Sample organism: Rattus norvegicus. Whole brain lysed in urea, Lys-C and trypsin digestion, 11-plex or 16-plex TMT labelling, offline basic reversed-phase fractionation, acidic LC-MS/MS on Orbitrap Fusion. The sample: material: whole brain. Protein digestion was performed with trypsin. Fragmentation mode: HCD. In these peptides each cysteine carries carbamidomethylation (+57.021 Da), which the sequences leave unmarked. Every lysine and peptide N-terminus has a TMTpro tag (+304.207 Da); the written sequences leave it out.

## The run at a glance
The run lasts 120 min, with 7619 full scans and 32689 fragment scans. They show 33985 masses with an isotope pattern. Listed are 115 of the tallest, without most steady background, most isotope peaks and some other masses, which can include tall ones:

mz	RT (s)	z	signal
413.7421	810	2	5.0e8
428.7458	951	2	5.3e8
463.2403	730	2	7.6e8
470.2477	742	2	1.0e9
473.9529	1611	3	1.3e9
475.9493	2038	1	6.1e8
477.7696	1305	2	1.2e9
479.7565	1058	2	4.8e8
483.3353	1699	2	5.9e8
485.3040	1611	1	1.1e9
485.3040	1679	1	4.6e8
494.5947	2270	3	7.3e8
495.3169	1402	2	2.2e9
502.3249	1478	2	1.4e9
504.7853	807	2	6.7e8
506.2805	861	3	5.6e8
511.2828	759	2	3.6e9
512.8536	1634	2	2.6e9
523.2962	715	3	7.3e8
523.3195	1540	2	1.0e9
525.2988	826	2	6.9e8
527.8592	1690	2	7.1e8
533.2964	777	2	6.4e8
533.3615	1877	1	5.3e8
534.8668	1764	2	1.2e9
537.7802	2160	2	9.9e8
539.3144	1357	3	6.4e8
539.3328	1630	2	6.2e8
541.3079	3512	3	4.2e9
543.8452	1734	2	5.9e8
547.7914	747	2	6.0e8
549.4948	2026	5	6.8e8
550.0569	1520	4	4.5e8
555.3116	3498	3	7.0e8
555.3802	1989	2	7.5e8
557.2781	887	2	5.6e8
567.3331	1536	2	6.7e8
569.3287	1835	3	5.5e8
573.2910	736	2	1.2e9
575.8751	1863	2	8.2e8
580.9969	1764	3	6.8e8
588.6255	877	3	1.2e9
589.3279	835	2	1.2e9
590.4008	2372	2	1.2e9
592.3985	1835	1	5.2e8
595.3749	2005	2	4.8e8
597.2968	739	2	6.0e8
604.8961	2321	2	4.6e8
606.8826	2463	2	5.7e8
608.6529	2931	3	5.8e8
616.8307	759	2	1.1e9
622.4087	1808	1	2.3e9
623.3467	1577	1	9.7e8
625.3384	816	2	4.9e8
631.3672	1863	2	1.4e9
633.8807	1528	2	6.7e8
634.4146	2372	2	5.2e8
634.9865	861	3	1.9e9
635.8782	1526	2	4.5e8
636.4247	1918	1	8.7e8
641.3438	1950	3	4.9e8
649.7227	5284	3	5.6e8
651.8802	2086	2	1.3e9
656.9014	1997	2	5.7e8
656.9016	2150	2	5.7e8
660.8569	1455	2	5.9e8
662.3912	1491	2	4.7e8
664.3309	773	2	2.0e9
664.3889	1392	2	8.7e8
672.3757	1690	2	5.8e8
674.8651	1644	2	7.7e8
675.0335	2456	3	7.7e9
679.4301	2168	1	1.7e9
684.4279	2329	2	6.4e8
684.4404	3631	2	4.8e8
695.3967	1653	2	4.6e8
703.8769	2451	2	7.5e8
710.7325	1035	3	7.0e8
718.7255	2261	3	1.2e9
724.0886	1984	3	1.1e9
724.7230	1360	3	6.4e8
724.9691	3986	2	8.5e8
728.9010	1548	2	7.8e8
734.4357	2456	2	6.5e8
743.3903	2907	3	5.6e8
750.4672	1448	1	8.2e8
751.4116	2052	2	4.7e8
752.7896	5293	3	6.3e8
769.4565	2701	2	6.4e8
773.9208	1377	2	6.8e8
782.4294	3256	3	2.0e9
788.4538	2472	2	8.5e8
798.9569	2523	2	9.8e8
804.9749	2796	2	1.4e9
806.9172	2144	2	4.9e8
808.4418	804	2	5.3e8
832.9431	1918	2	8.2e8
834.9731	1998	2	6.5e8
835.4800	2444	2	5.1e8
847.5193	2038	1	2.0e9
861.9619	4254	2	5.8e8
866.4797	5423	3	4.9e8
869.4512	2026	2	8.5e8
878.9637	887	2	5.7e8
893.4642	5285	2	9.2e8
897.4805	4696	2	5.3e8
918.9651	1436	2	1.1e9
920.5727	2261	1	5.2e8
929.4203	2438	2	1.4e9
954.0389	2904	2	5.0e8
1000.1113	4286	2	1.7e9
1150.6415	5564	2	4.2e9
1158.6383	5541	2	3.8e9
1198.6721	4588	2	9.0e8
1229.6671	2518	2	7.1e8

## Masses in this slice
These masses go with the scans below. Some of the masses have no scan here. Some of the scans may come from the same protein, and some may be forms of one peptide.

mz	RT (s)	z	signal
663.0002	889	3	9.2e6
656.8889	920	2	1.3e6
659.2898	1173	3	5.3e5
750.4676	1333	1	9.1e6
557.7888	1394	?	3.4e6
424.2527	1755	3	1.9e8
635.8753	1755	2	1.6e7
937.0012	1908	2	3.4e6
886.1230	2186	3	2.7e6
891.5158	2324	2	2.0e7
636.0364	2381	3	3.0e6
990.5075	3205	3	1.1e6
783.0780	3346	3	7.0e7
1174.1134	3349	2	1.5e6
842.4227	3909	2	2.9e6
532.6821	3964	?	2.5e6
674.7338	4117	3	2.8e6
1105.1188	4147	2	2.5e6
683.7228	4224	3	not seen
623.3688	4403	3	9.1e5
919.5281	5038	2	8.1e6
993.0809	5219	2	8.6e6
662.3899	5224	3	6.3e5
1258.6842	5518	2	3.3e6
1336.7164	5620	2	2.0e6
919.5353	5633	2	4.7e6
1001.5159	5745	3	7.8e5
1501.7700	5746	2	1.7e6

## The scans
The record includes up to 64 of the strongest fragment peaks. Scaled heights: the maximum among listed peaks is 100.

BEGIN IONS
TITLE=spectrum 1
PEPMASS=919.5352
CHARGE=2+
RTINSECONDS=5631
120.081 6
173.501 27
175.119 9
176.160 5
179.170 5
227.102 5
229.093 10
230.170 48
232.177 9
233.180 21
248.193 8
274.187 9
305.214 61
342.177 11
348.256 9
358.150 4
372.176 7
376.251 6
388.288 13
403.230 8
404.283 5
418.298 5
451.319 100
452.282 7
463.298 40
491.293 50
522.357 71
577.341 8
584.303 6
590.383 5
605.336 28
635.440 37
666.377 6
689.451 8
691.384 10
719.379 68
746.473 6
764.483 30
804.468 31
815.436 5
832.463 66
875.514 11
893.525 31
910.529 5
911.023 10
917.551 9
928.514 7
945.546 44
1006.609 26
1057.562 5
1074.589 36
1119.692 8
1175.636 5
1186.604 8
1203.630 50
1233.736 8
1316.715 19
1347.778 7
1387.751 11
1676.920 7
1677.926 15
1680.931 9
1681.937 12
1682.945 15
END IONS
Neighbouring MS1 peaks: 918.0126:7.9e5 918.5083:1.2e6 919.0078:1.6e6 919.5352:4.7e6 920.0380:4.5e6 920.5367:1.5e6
Fragment assignments:
* 451.319 = y1
* 522.357 = y2
* 635.440 = y3
* 764.483 = y4
* 893.525 = y5
* 1006.609 = y6
* 1119.692 = y7
* 1233.736 = y8
* 1347.778 = y9
* 491.293 = b1
* 605.336 = b2
* 719.379 = b3
* 832.463 = b4
* 945.546 = b5
* 1074.589 = b6
* 1203.630 = b7
* 1316.715 = b8
* 1387.751 = b9
* 746.473 = y4-H2O
* 875.514 = y5-H2O
* 815.436 = b4-NH3
* 928.514 = b5-NH3
* 1057.562 = b6-NH3
* 1186.604 = b7-NH3
* 463.298 = a1
* 577.341 = a2
* 691.384 = a3
* 804.468 = a4
* 917.551 = a5
* 1175.636 = a7
* 910.529 = precursor-H2O(2+)
* 911.023 = precursor-NH3(2+)
* 229.093 = internal-NN
* 342.177 = internal-NNL
* 372.176 = internal-LEE
* 305.214 = tag ion
Hits:
  WNNLLEEIAK 99%
From: Spectrin repeat containing nuclear envelope protein 1 (Syne1, A0ABK0LEP2)

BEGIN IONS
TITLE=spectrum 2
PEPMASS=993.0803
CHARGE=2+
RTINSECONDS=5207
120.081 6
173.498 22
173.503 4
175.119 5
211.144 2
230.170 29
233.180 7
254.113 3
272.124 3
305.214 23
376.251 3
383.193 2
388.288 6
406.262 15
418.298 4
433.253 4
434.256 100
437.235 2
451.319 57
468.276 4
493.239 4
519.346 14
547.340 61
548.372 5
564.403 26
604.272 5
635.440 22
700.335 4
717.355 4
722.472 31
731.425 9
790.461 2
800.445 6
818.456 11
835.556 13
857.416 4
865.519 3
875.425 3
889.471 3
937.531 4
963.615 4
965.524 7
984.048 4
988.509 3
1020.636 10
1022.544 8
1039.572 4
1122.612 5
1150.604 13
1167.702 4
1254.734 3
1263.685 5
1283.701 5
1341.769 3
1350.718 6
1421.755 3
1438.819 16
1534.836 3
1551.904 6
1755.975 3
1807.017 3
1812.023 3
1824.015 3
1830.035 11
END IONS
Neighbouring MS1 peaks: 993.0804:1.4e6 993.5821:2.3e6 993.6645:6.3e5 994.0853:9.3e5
Fragment assignments:
* 451.319 = y1
* 564.403 = y2
* 635.440 = y3
* 722.472 = y4
* 835.556 = y5
* 963.615 = y6
* 1020.636 = y7
* 1167.702 = y8
* 1254.734 = y9
* 1341.769 = y10
* 1438.819 = y11
* 1551.904 = y12
* 434.256 = b1
* 547.340 = b2
* 731.425 = b4
* 818.456 = b5
* 965.524 = b6
* 1022.544 = b7
* 1150.604 = b8
* 1263.685 = b9
* 1350.718 = b10
* 1421.755 = b11
* 1534.836 = b12
* 800.445 = b5-H2O
* 406.262 = a1
* 519.346 = a2
* 790.461 = a5
* 937.531 = a6
* 1122.612 = a8
* 211.144 = internal-LP
* 254.113 = internal-PSS-H2O
* 272.124 = internal-PSS
* 604.272 = internal-PSSFGQ
* 120.081 = F immonium
* 305.214 = tag ion
Hits:
  ELPSSFGQLSALK 99%
From: Leucine-rich repeat-containing protein 57 (Lrrc57, Q5FVI3)

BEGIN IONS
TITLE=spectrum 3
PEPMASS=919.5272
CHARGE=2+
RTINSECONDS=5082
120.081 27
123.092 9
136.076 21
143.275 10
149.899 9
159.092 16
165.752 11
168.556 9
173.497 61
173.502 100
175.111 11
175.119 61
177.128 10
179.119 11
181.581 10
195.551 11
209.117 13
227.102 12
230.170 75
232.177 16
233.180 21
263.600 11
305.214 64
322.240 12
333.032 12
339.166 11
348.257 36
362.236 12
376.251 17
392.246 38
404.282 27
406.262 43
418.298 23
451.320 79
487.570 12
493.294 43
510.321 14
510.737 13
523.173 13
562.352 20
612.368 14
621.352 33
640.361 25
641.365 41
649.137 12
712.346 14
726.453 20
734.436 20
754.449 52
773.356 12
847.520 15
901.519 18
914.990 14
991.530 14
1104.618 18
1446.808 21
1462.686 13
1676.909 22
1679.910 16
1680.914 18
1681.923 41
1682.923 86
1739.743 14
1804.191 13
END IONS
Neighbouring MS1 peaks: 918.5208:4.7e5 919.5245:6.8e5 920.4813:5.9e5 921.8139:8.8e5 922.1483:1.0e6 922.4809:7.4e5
Fragment assignments:
* 175.119 = y1
* 991.530 = y8
* 1104.618 = y9
* 1446.808 = y12
* 392.246 = b1
* 493.294 = b2
* 621.352 = b3
* 734.436 = b4
* 847.520 = b5
* 136.076 = Y immonium
* 305.214 = tag ion
Hits:
  STQLLANYQNLLR 98%
From: Spectrin repeat containing nuclear envelope protein 1 (Syne1, A0ABK0LEP2)

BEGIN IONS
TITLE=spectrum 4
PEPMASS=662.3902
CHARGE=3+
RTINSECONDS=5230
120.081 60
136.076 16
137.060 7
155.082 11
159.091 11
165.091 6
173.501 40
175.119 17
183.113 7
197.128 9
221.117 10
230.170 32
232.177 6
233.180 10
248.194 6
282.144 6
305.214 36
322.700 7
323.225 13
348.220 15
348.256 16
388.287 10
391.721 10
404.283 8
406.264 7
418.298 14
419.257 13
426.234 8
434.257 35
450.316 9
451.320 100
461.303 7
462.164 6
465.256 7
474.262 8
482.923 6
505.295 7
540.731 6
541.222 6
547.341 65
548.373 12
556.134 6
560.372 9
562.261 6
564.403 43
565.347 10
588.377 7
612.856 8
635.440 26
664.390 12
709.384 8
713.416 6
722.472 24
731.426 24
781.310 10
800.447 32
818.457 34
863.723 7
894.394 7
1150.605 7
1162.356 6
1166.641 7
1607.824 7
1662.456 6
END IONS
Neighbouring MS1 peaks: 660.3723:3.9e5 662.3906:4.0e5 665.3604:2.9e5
The same neutral mass as scan 2, at another charge and at about the same time. Recurring here: that scan's b2, b4, b5, b8, y1, y2, y3 and y4.
Fragment assignments:
* 451.320 = y1
* 564.403 = y2
* 635.440 = y3
* 722.472 = y4
* 434.257 = b1
* 547.341 = b2
* 731.426 = b4
* 818.457 = b5
* 1150.605 = b8
* 713.416 = b4-H2O
* 800.447 = b5-H2O
* 406.264 = a1
* 120.081 = F immonium
* 305.214 = tag ion
Hits:
  ELPSSFGQLSALK 99%
From: Leucine-rich repeat-containing protein 57 (Lrrc57, Q5FVI3)

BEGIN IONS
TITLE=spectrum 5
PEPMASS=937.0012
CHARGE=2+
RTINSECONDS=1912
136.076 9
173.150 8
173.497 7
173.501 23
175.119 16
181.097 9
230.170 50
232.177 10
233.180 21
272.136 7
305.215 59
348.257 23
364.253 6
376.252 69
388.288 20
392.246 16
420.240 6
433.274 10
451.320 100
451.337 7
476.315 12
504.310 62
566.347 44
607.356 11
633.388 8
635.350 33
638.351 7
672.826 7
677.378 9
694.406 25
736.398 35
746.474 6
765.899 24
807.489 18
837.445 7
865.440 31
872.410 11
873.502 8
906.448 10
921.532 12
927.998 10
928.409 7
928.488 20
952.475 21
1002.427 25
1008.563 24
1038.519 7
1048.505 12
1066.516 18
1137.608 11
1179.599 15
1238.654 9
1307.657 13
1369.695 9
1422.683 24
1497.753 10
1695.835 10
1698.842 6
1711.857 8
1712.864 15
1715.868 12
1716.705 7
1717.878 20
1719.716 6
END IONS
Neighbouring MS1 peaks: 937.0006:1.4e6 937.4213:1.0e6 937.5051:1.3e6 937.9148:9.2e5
Fragment assignments:
* 451.320 = y1
* 566.347 = y2
* 694.406 = y3
* 807.489 = y4
* 921.532 = y5
* 1008.563 = y6
* 1137.608 = y7
* 1238.654 = y8
* 1369.695 = y9
* 1497.753 = y10
* 376.252 = b1
* 504.310 = b2
* 635.350 = b3
* 736.398 = b4
* 865.440 = b5
* 952.475 = b6
* 1066.516 = b7
* 1179.599 = b8
* 1307.657 = b9
* 1422.683 = b10
* 677.378 = y3-NH3
* 1048.505 = b7-H2O
* 348.257 = a1
* 476.315 = a2
* 607.356 = a3
* 837.445 = a5
* 1038.519 = a7
* 927.998 = precursor-H2O(2+)
* 928.488 = precursor-NH3(2+)
* 305.215 = tag ion
Hits:
  AQMTESNLQDK 99%
From: Spectrin repeat containing nuclear envelope protein 1 (Syne1, A0ABK0LEP2)

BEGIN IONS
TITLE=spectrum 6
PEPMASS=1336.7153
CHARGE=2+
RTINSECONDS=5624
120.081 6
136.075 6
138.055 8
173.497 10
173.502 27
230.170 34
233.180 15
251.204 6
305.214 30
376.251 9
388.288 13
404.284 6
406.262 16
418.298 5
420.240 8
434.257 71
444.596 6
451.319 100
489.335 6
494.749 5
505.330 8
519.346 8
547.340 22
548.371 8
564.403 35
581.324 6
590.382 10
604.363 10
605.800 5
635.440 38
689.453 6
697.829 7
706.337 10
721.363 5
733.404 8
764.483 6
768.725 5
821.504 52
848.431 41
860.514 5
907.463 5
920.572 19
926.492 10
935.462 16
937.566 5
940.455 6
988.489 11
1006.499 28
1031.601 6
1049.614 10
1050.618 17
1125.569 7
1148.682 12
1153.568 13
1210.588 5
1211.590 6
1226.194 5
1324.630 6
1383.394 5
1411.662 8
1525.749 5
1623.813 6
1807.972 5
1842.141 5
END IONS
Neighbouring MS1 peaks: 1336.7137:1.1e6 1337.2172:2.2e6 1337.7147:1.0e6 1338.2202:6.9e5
Fragment assignments:
* 451.319 = y1
* 564.403 = y2
* 635.440 = y3
* 764.483 = y4
* 821.504 = y5
* 920.572 = y6
* 1049.614 = y7
* 1148.682 = y8
* 434.257 = b1
* 547.340 = b2
* 604.363 = b3
* 733.404 = b4
* 848.431 = b5
* 935.462 = b6
* 1006.499 = b7
* 1153.568 = b8
* 1210.588 = b9
* 1324.630 = b10
* 1411.662 = b11
* 1623.813 = b13
* 1031.601 = y7-H2O
* 1807.972 = y15-NH3
* 988.489 = b7-H2O
* 406.262 = a1
* 519.346 = a2
* 907.463 = a6
* 1125.569 = a8
* 120.081 = F immonium
* 305.214 = tag ion
* 1211.590 = b9 13C
Hits:
  ELGEDSAFGNSLVEVGEALK 99%
From: Endophilin-A3 (Sh3gl3, O35180)

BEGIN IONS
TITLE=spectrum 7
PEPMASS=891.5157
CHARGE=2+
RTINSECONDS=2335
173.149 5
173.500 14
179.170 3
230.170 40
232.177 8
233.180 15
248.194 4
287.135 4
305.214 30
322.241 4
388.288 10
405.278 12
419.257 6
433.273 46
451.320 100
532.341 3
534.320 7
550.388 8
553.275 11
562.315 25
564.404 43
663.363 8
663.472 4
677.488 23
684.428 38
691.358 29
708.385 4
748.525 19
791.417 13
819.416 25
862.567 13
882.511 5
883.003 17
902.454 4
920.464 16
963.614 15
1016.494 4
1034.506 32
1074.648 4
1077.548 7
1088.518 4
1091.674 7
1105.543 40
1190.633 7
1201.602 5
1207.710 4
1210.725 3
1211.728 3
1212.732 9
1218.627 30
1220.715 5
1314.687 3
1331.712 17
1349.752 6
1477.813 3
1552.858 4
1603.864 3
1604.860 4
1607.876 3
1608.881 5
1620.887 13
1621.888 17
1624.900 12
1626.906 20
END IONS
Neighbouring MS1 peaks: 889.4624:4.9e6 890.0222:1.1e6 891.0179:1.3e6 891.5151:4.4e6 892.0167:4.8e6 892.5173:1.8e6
Fragment assignments:
* 451.320 = y1
* 564.404 = y2
* 677.488 = y3
* 748.525 = y4
* 862.567 = y5
* 963.614 = y6
* 1091.674 = y7
* 1220.715 = y8
* 1349.752 = y9
* 433.273 = b1
* 562.315 = b2
* 691.358 = b3
* 819.416 = b4
* 920.464 = b5
* 1034.506 = b6
* 1105.543 = b7
* 1218.627 = b8
* 1331.712 = b9
* 1074.648 = y7-NH3
* 902.454 = b5-H2O
* 1016.494 = b6-H2O
* 1088.518 = b7-NH3
* 1201.602 = b8-NH3
* 1314.687 = b9-NH3
* 405.278 = a1
* 534.320 = a2
* 663.363 = a3
* 791.417 = a4
* 1077.548 = a7
* 1190.633 = a8
* 882.511 = precursor-H2O(2+)
* 883.003 = precursor-NH3(2+)
* 287.135 = internal-TNA
* 305.214 = tag ion
Hits:
  QEEQTNALLK 99%
From: Spectrin repeat containing nuclear envelope protein 1 (Syne1, A0ABK0LEP2)

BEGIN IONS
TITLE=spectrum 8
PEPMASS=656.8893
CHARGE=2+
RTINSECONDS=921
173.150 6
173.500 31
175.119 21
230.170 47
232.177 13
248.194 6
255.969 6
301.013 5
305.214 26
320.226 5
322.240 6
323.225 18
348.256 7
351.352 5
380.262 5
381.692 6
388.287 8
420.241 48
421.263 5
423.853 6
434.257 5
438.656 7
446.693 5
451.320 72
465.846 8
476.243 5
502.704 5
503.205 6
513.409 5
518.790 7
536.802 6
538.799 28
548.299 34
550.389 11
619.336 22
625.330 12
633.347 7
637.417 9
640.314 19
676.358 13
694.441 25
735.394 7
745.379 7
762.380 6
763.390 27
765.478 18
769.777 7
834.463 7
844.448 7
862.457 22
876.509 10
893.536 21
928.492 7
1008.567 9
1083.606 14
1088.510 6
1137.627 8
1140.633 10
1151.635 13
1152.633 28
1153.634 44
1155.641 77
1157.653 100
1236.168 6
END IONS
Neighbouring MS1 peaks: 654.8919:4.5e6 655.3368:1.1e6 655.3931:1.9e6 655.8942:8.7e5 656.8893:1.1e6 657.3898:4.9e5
Fragment assignments:
* 451.320 = y1
* 550.389 = y2
* 637.417 = y3
* 694.441 = y4
* 765.478 = y5
* 893.536 = y6
* 420.241 = b1
* 548.299 = b2
* 619.336 = b3
* 676.358 = b4
* 763.390 = b5
* 862.457 = b6
* 876.509 = y6-NH3
* 745.379 = b5-H2O
* 844.448 = b6-H2O
* 735.394 = a5
* 834.463 = a6
* 305.214 = tag ion
Hits:
  DQAGSVK 99%
From: Cordon-bleu WH2 repeat protein-like 1 (Cobll1, A0ABK0LX00)

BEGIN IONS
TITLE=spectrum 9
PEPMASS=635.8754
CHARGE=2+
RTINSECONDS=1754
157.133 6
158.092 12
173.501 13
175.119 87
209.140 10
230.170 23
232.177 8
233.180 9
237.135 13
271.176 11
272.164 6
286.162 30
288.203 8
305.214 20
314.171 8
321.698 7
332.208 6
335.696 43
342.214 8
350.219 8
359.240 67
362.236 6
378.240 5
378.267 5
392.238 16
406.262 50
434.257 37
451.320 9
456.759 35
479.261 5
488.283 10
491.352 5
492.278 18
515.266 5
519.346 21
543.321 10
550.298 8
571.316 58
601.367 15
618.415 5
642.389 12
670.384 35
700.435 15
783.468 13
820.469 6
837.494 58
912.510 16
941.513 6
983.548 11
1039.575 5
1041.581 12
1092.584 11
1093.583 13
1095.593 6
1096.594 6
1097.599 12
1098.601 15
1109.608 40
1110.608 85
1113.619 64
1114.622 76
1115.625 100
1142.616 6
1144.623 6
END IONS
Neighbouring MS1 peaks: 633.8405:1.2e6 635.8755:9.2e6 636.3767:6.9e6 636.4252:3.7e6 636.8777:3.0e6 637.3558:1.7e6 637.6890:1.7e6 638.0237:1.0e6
Fragment assignments:
* 175.119 = y1
* 288.203 = y2
* 359.240 = y3
* 488.283 = y4
* 601.367 = y5
* 700.435 = y6
* 837.494 = y7
* 434.257 = b1
* 571.316 = b2
* 670.384 = b3
* 783.468 = b4
* 392.238 = b4(2+)
* 912.510 = b5
* 456.759 = b5(2+)
* 983.548 = b6
* 492.278 = b6(2+)
* 158.092 = y1-NH3
* 271.176 = y2-NH3
* 342.214 = y3-NH3
* 820.469 = y7-NH3
* 406.262 = a1
* 543.321 = a2
* 642.389 = a3
* 209.140 = internal-HV-CO
* 237.135 = internal-HV
* 314.171 = internal-IEA
* 350.219 = internal-HVI
* 479.261 = internal-HVIE
* 305.214 = tag ion
Hits:
  EHVIEALR 99%
From: Large ribosomal subunit protein uL16 (Rpl10, Q6PDV7)

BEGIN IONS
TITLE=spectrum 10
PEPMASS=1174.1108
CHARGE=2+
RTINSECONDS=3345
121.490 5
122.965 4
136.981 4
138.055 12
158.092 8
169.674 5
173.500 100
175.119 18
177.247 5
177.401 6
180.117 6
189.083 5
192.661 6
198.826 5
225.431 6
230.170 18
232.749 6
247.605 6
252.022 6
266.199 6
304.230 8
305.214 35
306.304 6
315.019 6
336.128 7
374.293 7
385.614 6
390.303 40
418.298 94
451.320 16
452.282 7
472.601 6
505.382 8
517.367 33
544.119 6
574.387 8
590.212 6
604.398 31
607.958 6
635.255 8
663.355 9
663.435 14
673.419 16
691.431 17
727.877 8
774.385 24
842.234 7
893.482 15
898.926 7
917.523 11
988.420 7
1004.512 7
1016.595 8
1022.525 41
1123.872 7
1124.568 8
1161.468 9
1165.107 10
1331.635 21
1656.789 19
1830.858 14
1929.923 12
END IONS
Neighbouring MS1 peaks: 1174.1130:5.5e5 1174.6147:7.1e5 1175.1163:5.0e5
Fragment assignments:
* 175.119 = y1
* 893.482 = y8
* 1022.525 = y9
* 1331.635 = y12
* 1656.789 = y15
* 1830.858 = y17
* 1929.923 = y18
* 418.298 = b1
* 517.367 = b2
* 604.398 = b3
* 691.431 = b4
* 917.523 = b6
* 1016.595 = b7
* 663.355 = b10(2+)
* 727.877 = b11(2+)
* 158.092 = y1-NH3
* 1004.512 = y9-H2O
* 673.419 = b4-H2O
* 390.303 = a1
* 663.435 = a4
* 1165.107 = precursor-H2O(2+)
* 305.214 = tag ion
Hits:
  LVSSPEVGHDEFSTQALAR 99%
From: Spectrin beta chain, non-erythrocytic 2 (Sptbn2, Q9QWN8)

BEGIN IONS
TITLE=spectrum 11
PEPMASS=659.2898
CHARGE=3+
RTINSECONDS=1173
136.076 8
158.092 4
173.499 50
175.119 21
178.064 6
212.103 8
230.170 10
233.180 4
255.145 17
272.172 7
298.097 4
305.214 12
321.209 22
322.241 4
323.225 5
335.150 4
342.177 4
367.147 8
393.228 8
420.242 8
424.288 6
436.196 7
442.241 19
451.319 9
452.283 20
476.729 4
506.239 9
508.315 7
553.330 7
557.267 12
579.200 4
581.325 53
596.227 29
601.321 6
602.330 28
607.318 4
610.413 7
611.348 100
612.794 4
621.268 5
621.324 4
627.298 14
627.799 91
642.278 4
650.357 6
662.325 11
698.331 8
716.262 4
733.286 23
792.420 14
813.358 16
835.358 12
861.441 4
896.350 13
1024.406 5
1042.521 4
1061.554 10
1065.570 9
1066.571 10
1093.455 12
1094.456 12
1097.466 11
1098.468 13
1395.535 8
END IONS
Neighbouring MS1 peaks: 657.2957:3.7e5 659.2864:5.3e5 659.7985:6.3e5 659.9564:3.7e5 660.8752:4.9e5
Fragment assignments:
* 175.119 = y1
* 335.150 = y2
* 436.196 = y3
* 596.227 = y4
* 733.286 = y5
* 367.147 = y5(2+)
* 896.350 = y6
* 1024.406 = y7
* 1395.535 = y10
* 452.283 = b1
* 581.325 = b2
* 792.420 = b4
* 158.092 = y1-NH3
* 579.200 = y4-NH3
* 716.262 = y5-NH3
* 424.288 = a1
* 553.330 = a2
* 136.076 = Y immonium
* 305.214 = tag ion
Hits:
  FEPNCQYHCTCR 99%
From: CCN family member 3 (Ccn3, Q9QZQ5)
Another precursor seems to contribute: DYDDM[+15.9949]SPR/2 at m/z 659.80, with y2 272.172, y4 506.239, y5 621.268, b3 698.331, b4 813.358

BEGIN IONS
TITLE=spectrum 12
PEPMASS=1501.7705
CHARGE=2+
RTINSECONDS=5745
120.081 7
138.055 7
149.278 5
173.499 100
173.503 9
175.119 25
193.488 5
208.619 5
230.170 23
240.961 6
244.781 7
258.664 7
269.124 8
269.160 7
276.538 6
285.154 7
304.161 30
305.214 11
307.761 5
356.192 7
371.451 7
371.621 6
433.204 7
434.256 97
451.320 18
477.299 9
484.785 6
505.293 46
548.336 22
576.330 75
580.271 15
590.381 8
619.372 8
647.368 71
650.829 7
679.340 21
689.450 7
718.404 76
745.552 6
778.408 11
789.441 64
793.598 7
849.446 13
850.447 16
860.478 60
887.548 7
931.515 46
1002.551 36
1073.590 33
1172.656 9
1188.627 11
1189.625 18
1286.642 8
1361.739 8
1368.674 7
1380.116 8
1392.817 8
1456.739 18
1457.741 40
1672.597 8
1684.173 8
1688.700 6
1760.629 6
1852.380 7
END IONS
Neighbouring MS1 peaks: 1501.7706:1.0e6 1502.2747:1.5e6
Fragment assignments:
* 175.119 = y1
* 304.161 = y2
* 433.204 = y3
* 580.271 = y4
* 679.340 = y5
* 778.408 = y6
* 849.446 = y7
* 1188.627 = y10
* 1456.739 = y13
* 434.256 = b1
* 505.293 = b2
* 576.330 = b3
* 647.368 = b4
* 718.404 = b5
* 789.441 = b6
* 860.478 = b7
* 931.515 = b8
* 1002.551 = b9
* 1073.590 = b10
* 1172.656 = b11
* 477.299 = a2
* 548.336 = a3
* 619.372 = a4
* 269.124 = internal-PGN
* 285.154 = internal-AAAA
* 120.081 = F immonium
* 305.214 = tag ion
Hits:
  EAAAAAAAAAVASSEPGNPLEAVVFEER 99%
From: Tyrosine 3-monooxygenase (Th, P04177)

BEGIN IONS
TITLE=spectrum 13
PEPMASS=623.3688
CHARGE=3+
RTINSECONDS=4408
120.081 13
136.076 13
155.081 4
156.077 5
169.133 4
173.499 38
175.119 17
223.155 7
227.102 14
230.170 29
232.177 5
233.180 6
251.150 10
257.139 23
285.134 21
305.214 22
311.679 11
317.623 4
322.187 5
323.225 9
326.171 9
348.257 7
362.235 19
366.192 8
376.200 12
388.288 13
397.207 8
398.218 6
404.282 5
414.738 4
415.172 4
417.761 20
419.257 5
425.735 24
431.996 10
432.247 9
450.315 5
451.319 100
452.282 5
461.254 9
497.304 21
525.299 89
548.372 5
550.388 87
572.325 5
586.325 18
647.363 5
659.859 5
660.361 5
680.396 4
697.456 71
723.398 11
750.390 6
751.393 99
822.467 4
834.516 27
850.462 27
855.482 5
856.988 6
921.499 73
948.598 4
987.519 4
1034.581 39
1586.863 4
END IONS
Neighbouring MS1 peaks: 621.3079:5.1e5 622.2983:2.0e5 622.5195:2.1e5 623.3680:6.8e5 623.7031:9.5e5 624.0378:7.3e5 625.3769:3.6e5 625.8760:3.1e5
Fragment assignments:
* 451.319 = y1
* 550.388 = y2
* 697.456 = y3
* 834.516 = y4
* 417.761 = y4(2+)
* 362.235 = b1
* 525.299 = b2
* 751.393 = b4
* 850.462 = b5
* 921.499 = b6
* 1034.581 = b7
* 586.325 = b8(2+)
* 659.859 = b9(2+)
* 497.304 = a2
* 723.398 = a4
* 822.467 = a5
* 223.155 = internal-LH-CO
* 227.102 = internal-PE
* 251.150 = internal-LH
* 257.139 = internal-HF-CO
* 285.134 = internal-HF
* 322.187 = internal-ALH
* 326.171 = internal-PEV
* 397.207 = internal-PEVA
* 398.218 = internal-LHF
* 120.081 = F immonium
* 136.076 = Y immonium
* 305.214 = tag ion
* 660.361 = b9(2+) 13C
Hits:
  GYPEVALHFVK 99%
From: Coatomer subunit alpha (Copa, G3V6T1)

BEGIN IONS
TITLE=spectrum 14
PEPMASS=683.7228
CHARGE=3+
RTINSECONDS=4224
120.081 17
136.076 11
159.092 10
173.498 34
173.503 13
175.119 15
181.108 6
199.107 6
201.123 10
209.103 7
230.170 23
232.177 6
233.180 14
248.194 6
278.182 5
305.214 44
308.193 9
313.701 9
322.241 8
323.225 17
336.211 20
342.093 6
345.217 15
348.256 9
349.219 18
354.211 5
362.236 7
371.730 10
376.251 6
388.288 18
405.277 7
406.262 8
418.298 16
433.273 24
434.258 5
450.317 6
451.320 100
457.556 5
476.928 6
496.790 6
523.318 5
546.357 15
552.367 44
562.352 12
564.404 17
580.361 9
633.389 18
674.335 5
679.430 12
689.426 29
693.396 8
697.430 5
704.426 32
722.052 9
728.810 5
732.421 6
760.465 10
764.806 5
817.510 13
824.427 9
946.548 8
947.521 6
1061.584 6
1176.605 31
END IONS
Fragment assignments:
* 451.320 = y1
* 552.367 = y2
* 689.426 = y3
* 345.217 = y3(2+)
* 760.465 = y4
* 433.273 = b1
* 546.357 = b2
* 633.389 = b3
* 704.426 = b4
* 817.510 = b5
* 946.548 = b6
* 1061.584 = b7
* 1176.605 = b8
* 336.211 = y3-H2O(2+)
* 371.730 = y4-H2O(2+)
* 405.277 = a1
* 181.108 = internal-AH-CO
* 201.123 = internal-IS
* 209.103 = internal-AH
* 305.214 = tag ion
Hits:
  QISALEDDLAHTK 99%
From: Nuclear distribution protein nudE homolog 1 (Nde1, Q9ES39)

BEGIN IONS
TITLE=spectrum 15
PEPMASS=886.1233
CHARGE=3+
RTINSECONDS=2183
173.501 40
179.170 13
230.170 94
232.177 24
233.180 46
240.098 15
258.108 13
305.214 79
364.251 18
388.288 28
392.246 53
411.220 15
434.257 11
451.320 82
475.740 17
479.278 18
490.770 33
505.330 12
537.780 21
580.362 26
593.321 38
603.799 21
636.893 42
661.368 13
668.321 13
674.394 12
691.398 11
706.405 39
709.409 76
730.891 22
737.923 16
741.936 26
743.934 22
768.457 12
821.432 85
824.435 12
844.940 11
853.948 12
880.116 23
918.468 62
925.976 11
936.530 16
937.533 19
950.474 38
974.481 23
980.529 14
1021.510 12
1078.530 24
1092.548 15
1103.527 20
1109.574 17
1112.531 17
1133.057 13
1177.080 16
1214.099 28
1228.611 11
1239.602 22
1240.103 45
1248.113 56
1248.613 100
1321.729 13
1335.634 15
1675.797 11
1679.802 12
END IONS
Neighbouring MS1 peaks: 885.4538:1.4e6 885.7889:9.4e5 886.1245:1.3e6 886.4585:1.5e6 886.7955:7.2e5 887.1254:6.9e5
Fragment assignments:
* 451.320 = y1
* 580.362 = y2
* 709.409 = y3
* 824.435 = y4
* 980.529 = y5
* 490.770 = y5(2+)
* 1109.574 = y6
* 1321.729 = y8
* 661.368 = y8(2+)
* 853.948 = y11(2+)
* 918.468 = y12(2+)
* 1133.057 = y16(2+)
* 392.246 = b1
* 479.278 = b2
* 593.321 = b3
* 706.405 = b4
* 821.432 = b5
* 950.474 = b6
* 1078.530 = b7
* 1335.634 = b9
* 974.481 = b14(2+)
* 1103.527 = b16(2+)
* 691.398 = y3-H2O
* 1092.548 = y6-NH3
* 844.940 = y11-H2O(2+)
* 364.251 = a1
* 880.116 = precursor-H2O(3+)
* 240.098 = internal-EQ-H2O
* 258.108 = internal-EQ
* 305.214 = tag ion
Hits:
  SSNLDEQQELVERDEEK 99%
From: Receptor-type tyrosine-protein phosphatase C (Ptprc, P04157)

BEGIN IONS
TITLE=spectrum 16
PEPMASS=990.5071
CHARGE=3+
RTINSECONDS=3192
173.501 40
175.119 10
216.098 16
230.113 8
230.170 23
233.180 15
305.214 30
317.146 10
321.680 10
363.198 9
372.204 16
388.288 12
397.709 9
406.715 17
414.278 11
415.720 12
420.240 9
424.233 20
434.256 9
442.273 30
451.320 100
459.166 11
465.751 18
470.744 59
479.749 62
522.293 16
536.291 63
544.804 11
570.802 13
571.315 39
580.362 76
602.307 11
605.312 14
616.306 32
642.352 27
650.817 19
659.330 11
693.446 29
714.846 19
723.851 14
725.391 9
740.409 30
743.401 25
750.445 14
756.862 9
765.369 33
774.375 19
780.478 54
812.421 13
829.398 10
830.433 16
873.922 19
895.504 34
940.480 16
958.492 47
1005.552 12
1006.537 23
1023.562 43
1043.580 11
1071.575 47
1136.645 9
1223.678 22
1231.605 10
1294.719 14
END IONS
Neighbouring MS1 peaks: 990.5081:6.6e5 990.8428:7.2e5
Fragment assignments:
* 451.320 = y1
* 580.362 = y2
* 693.446 = y3
* 780.478 = y4
* 895.504 = y5
* 1023.562 = y6
* 1136.645 = y7
* 1223.678 = y8
* 1294.719 = y9
* 442.273 = b1
* 571.315 = b2
* 642.352 = b3
* 321.680 = b3(2+)
* 743.401 = b4
* 372.204 = b4(2+)
* 830.433 = b5
* 415.720 = b5(2+)
* 958.492 = b6
* 479.749 = b6(2+)
* 1071.575 = b7
* 536.291 = b7(2+)
* 1231.605 = b8
* 616.306 = b8(2+)
* 723.851 = b10(2+)
* 774.375 = b11(2+)
* 873.922 = b13(2+)
* 1005.552 = y6-H2O
* 725.391 = b4-H2O
* 363.198 = b4-H2O(2+)
* 812.421 = b5-H2O
* 406.715 = b5-H2O(2+)
* 940.480 = b6-H2O
* 470.744 = b6-H2O(2+)
* 650.817 = b9-H2O(2+)
* 714.846 = b10-H2O(2+)
* 765.369 = b11-H2O(2+)
* 829.398 = b12-H2O(2+)
* 414.278 = a1
* 1043.580 = a7
* 216.098 = internal-SQ
* 230.113 = internal-QT
* 317.146 = internal-TSQ
* 305.214 = tag ion
Hits:
  HEATSQLCSQTQASIQDSLEK 99%
From: Spectrin repeat containing nuclear envelope protein 1 (Syne1, A0ABK0LEP2)

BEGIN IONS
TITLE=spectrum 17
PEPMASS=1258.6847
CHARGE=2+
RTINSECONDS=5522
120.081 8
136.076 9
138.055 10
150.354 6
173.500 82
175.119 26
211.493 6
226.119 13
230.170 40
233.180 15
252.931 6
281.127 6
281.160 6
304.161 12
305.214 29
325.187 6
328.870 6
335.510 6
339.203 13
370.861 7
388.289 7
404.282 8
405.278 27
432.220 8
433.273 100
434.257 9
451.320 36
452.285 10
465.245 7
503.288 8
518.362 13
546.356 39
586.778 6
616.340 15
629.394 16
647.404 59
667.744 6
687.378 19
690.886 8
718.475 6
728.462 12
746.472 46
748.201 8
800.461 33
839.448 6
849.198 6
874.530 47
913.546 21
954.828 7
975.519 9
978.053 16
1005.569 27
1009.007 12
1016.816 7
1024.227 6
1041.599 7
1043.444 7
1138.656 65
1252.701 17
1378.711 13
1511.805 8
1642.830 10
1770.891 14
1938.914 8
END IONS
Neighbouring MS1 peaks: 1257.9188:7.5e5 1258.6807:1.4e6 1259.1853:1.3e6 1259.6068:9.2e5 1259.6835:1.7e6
Fragment assignments:
* 175.119 = y1
* 304.161 = y2
* 432.220 = y3
* 616.340 = y5
* 687.378 = y6
* 800.461 = y7
* 913.546 = y8
* 1041.599 = y9
* 1138.656 = y10
* 1252.701 = y11
* 690.886 = y12(2+)
* 1511.805 = y13
* 1642.830 = y14
* 1770.891 = y15
* 433.273 = b1
* 546.356 = b2
* 647.404 = b3
* 746.472 = b4
* 874.530 = b5
* 1005.569 = b6
* 1378.711 = b9
* 629.394 = b3-H2O
* 728.462 = b4-H2O
* 405.278 = a1
* 518.362 = a2
* 718.475 = a4
* 226.119 = internal-PQ
* 339.203 = internal-PQI
* 452.285 = internal-PQIL
* 305.214 = tag ion
Hits:
  QLTVQMMQNPQILAALQER 99%
From: Nucleosome assembly protein 1-like 1 (Nap1l1, Q9Z2G8)

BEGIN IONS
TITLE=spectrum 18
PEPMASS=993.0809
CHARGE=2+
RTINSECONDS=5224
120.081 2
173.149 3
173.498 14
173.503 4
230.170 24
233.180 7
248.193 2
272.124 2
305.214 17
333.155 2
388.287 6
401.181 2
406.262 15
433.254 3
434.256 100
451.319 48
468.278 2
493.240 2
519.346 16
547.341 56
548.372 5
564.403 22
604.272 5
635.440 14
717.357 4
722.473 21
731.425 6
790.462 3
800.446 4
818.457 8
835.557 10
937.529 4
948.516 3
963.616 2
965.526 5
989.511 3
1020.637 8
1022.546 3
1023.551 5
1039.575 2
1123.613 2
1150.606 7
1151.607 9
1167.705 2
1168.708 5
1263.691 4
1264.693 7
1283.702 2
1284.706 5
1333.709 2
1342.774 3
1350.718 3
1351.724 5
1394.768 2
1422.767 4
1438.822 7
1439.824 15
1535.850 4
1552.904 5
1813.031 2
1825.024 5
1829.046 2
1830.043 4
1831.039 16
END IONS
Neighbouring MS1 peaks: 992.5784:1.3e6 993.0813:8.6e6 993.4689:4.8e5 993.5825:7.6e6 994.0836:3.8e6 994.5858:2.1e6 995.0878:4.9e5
The same precursor as scan 2 and at about the same time. The peaks in common include that scan's y2, y3, y4, y5, y6, y7, y8 and y11.
Fragment assignments:
* 451.319 = y1
* 564.403 = y2
* 635.440 = y3
* 722.473 = y4
* 835.557 = y5
* 963.616 = y6
* 1020.637 = y7
* 1167.705 = y8
* 1438.822 = y11
* 434.256 = b1
* 547.341 = b2
* 731.425 = b4
* 818.457 = b5
* 965.526 = b6
* 1022.546 = b7
* 1150.606 = b8
* 1263.691 = b9
* 1350.718 = b10
* 800.446 = b5-H2O
* 406.262 = a1
* 519.346 = a2
* 790.462 = a5
* 937.529 = a6
* 272.124 = internal-PSS
* 333.155 = internal-FGQ
* 604.272 = internal-PSSFGQ
* 120.081 = F immonium
* 305.214 = tag ion
* 1151.607 = b8 13C
* 1264.693 = b9 13C
* 1351.724 = b10 13C
Hits:
  ELPSSFGQLSALK 99%
From: Leucine-rich repeat-containing protein 57 (Lrrc57, Q5FVI3)

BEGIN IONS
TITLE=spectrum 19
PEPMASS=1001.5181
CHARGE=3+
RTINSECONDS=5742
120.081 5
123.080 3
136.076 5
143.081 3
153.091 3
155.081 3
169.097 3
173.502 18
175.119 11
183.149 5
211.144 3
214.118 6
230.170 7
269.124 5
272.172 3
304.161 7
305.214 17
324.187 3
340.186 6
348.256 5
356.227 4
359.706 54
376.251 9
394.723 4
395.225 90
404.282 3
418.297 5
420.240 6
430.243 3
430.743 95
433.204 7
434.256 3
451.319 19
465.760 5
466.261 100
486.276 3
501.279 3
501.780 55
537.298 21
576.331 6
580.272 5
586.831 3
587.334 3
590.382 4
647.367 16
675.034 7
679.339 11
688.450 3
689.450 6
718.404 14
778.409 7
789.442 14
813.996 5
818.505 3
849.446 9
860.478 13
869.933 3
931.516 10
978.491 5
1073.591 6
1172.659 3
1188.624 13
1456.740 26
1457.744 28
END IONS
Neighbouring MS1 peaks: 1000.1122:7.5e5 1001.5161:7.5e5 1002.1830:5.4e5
Same neutral mass as scan 12, in a different charge state and at about the same time. Recurring here: scan 12's y2, y3, y4, y5, y6, y7, y10 and y13.
Fragment assignments:
* 175.119 = y1
* 304.161 = y2
* 433.204 = y3
* 580.272 = y4
* 679.339 = y5
* 778.409 = y6
* 849.446 = y7
* 978.491 = y8
* 1188.624 = y10
* 1456.740 = y13
* 434.256 = b1
* 576.331 = b3
* 647.367 = b4
* 718.404 = b5
* 789.442 = b6
* 860.478 = b7
* 931.516 = b8
* 1073.591 = b10
* 1172.659 = b11
* 214.118 = internal-AAA
* 269.124 = internal-PGN
* 340.186 = internal-PLE
* 120.081 = F immonium
* 305.214 = tag ion
* 1457.744 = y13 13C
Hits:
  EAAAAAAAAAVASSEPGNPLEAVVFEER 99%
From: Tyrosine 3-monooxygenase (Th, P04177)

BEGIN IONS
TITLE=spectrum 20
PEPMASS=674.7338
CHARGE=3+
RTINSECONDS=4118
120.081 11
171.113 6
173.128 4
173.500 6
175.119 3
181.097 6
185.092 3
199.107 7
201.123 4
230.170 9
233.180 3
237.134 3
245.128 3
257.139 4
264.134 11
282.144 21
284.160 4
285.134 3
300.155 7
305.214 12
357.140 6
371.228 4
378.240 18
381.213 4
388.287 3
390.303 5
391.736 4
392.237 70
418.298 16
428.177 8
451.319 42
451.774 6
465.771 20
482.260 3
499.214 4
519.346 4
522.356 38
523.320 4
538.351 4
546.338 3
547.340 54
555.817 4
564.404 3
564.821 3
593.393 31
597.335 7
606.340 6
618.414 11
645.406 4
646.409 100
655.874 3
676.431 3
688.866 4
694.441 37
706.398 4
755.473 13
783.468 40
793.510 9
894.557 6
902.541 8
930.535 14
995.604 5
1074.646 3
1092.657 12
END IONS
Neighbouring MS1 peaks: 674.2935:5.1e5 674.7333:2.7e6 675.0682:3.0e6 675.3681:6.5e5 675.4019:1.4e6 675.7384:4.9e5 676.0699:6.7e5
Fragment assignments:
* 451.319 = y1
* 522.356 = y2
* 593.393 = y3
* 694.441 = y4
* 793.510 = y5
* 894.557 = y6
* 995.604 = y7
* 1092.657 = y8
* 418.298 = b1
* 547.340 = b2
* 646.409 = b3
* 783.468 = b4
* 392.237 = b4(2+)
* 930.535 = b5
* 465.771 = b5(2+)
* 564.821 = b7(2+)
* 676.431 = y4-H2O
* 1074.646 = y8-H2O
* 555.817 = b7-H2O(2+)
* 606.340 = b8-H2O(2+)
* 655.874 = b9-H2O(2+)
* 706.398 = b10-H2O(2+)
* 390.303 = a1
* 519.346 = a2
* 618.414 = a3
* 755.473 = a4
* 902.541 = a5
* 171.113 = internal-PT-CO
* 173.128 = internal-TV-CO
* 181.097 = internal-PT-H2O
* 199.107 = internal-PT
* 201.123 = internal-TV
* 237.134 = internal-VH
* 245.128 = internal-FP
* 257.139 = internal-HF-CO
* 282.144 = internal-PTT-H2O
* 285.134 = internal-HF
* 300.155 = internal-PTT
* 120.081 = F immonium
* 305.214 = tag ion
Hits:
  IEVHFPTTVTAAK 99%
From: Contactin-5 (Cntn5, P97527)

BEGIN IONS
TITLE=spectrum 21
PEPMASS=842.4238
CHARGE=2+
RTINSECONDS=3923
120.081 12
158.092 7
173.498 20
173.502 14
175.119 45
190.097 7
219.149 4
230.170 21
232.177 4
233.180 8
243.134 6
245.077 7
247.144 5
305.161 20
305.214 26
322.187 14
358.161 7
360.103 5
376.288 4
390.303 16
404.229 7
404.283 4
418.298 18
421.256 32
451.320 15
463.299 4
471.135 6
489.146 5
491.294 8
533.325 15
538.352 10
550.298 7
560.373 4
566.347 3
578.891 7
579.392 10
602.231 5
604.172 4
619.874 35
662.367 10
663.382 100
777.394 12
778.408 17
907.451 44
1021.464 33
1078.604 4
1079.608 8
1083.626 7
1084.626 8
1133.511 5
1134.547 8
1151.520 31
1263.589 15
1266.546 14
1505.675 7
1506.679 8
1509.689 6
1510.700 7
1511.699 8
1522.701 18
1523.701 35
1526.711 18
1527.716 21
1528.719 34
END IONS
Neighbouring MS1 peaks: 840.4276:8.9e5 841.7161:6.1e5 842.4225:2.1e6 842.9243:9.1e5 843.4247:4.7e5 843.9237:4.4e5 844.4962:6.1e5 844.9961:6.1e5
Fragment assignments:
* 175.119 = y1
* 322.187 = y2
* 421.256 = y3
* 550.298 = y4
* 663.382 = y5
* 778.408 = y6
* 907.451 = y7
* 1151.520 = y9
* 1266.546 = y10
* 418.298 = b1
* 533.325 = b2
* 662.367 = b3
* 777.394 = b4
* 1021.464 = b6
* 1134.547 = b7
* 1263.589 = b8
* 158.092 = y1-NH3
* 305.161 = y2-NH3
* 404.229 = y3-NH3
* 1133.511 = y9-H2O
* 390.303 = a1
* 219.149 = internal-VF-CO
* 243.134 = internal-LE
* 245.077 = internal-DE
* 247.144 = internal-VF
* 358.161 = internal-EDL
* 360.103 = internal-DED
* 489.146 = internal-DEDE
* 120.081 = F immonium
* 305.214 = tag ion
Hits:
  IDEDEDLEVFR 99%
From: CBY1 interacting BAR domain containing 1 (Cibar1, D3ZP87)

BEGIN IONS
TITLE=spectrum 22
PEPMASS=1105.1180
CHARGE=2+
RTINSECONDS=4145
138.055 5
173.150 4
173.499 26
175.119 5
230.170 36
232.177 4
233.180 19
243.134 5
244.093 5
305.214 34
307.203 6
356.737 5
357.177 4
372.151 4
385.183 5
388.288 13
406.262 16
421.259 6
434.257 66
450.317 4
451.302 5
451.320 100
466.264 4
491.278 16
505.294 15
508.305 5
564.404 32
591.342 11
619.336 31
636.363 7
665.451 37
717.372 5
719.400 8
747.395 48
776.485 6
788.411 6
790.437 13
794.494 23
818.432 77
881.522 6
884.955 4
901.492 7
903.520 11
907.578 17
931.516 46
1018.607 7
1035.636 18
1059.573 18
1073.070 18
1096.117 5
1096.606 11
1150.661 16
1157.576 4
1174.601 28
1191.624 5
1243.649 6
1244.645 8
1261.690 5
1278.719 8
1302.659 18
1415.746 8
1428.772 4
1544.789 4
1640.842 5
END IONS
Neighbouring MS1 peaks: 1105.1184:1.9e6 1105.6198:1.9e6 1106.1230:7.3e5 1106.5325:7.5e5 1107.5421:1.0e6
Fragment assignments:
* 451.320 = y1
* 564.404 = y2
* 665.451 = y3
* 794.494 = y4
* 907.578 = y5
* 1035.636 = y6
* 1150.661 = y7
* 1278.719 = y8
* 434.257 = b1
* 491.278 = b2
* 619.336 = b3
* 747.395 = b4
* 818.432 = b5
* 931.516 = b6
* 1059.573 = b7
* 1174.601 = b8
* 1302.659 = b9
* 1415.746 = b10
* 1544.789 = b11
* 776.485 = y4-H2O
* 1018.607 = y6-NH3
* 1261.690 = y8-NH3
* 1157.576 = b8-NH3
* 406.262 = a1
* 591.342 = a3
* 719.400 = a4
* 790.437 = a5
* 903.520 = a6
* 1096.117 = precursor-H2O(2+)
* 1096.606 = precursor-NH3(2+)
* 243.134 = internal-LE
* 244.093 = internal-QD
* 357.177 = internal-IQD
* 372.151 = internal-QDQ
* 385.183 = internal-GQQA
* 305.214 = tag ion
Hits:
  EGQQAIQDQLETLK 99%
From: Spectrin repeat containing nuclear envelope protein 1 (Syne1, A0ABK0LEP2)

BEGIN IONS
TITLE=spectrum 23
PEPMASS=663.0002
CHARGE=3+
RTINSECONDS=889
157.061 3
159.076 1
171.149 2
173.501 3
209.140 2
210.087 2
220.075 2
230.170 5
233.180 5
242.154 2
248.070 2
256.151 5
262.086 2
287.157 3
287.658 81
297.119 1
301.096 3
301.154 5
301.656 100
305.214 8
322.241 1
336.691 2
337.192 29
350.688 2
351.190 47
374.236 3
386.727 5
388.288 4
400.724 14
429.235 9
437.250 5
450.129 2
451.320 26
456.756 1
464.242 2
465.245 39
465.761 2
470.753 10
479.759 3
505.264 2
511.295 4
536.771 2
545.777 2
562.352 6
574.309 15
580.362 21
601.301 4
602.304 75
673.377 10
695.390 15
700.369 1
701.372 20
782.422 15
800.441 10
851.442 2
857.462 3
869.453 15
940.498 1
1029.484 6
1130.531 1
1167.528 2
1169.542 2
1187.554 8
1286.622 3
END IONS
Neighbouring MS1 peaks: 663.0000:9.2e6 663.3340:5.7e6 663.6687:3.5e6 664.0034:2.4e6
Fragment assignments:
* 451.320 = y1
* 580.362 = y2
* 695.390 = y3
* 782.422 = y4
* 869.453 = y5
* 1029.484 = y6
* 1130.531 = y7
* 1187.554 = y8
* 1286.622 = y9
* 465.245 = b1
* 602.304 = b2
* 301.656 = b2(2+)
* 701.372 = b3
* 351.190 = b3(2+)
* 800.441 = b4
* 400.724 = b4(2+)
* 857.462 = b5
* 429.235 = b5(2+)
* 479.759 = b6(2+)
* 562.352 = y2-H2O
* 851.442 = y5-H2O
* 1169.542 = y8-H2O
* 940.498 = b6-H2O
* 470.753 = b6-H2O(2+)
* 437.250 = a1
* 574.309 = a2
* 673.377 = a3
* 159.076 = internal-GT
* 220.075 = internal-CS-CO
* 248.070 = internal-CS
* 262.086 = internal-TC
* 450.129 = internal-CSSD
* 305.214 = tag ion
Hits:
  CHVVGTCSSDEK 99%
From: 15-oxoprostaglandin 13-reductase (Ptgr3, D4A264)

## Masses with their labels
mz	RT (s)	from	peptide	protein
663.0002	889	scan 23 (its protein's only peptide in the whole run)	CHVVGTCSSDEK	Ptgr3 (rests on one peptide)
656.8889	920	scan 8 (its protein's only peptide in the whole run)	DQAGSVK	Cobll1 (rests on one peptide)
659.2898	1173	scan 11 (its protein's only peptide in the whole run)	FEPNCQYHCTCR	Ccn3 (rests on one peptide)
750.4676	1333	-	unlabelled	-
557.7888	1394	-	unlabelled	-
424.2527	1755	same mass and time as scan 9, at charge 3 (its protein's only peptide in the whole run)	EHVIEALR	Rpl10 (rests on one peptide)
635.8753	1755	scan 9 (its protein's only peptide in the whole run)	EHVIEALR	Rpl10 (rests on one peptide)
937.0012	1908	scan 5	AQMTESNLQDK	Syne1
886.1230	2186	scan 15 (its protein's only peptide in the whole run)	SSNLDEQQELVERDEEK	Ptprc (rests on one peptide)
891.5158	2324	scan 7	QEEQTNALLK	Syne1
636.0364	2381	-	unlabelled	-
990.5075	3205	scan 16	HEATSQLCSQTQASIQDSLEK	Syne1
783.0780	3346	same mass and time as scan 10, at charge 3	LVSSPEVGHDEFSTQALAR	Sptbn2
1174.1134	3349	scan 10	LVSSPEVGHDEFSTQALAR	Sptbn2
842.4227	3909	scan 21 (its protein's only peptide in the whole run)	IDEDEDLEVFR	Cibar1 (rests on one peptide)
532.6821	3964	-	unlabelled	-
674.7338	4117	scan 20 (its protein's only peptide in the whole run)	IEVHFPTTVTAAK	Cntn5 (rests on one peptide)
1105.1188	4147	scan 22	EGQQAIQDQLETLK	Syne1
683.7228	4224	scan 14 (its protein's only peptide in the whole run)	QISALEDDLAHTK	Nde1 (rests on one peptide)
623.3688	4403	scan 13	GYPEVALHFVK	Copa
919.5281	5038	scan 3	STQLLANYQNLLR	Syne1
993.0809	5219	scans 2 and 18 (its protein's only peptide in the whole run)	ELPSSFGQLSALK	Lrrc57 (rests on one peptide)
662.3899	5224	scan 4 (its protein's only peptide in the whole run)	ELPSSFGQLSALK	Lrrc57 (rests on one peptide)
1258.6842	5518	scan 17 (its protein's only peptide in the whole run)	QLTVQMMQNPQILAALQER	Nap1l1 (rests on one peptide)
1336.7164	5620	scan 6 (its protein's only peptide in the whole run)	ELGEDSAFGNSLVEVGEALK	Sh3gl3 (rests on one peptide)
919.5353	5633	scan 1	WNNLLEEIAK	Syne1
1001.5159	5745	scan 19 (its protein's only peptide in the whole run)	EAAAAAAAAAVASSEPGNPLEAVVFEER	Th (rests on one peptide)
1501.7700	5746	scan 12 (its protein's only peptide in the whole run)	EAAAAAAAAAVASSEPGNPLEAVVFEER	Th (rests on one peptide)

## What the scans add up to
- Scans 1, 3, 5, 7, 16 and 22: 6 peptides of Spectrin repeat containing nuclear envelope protein 1 (Syne1, A0ABK0LEP2). These scans cover residues 327-337, 2377-2397, 2586-2598, 2686-2699, 7223-7232 and 7261-7270 of its 8820 residues.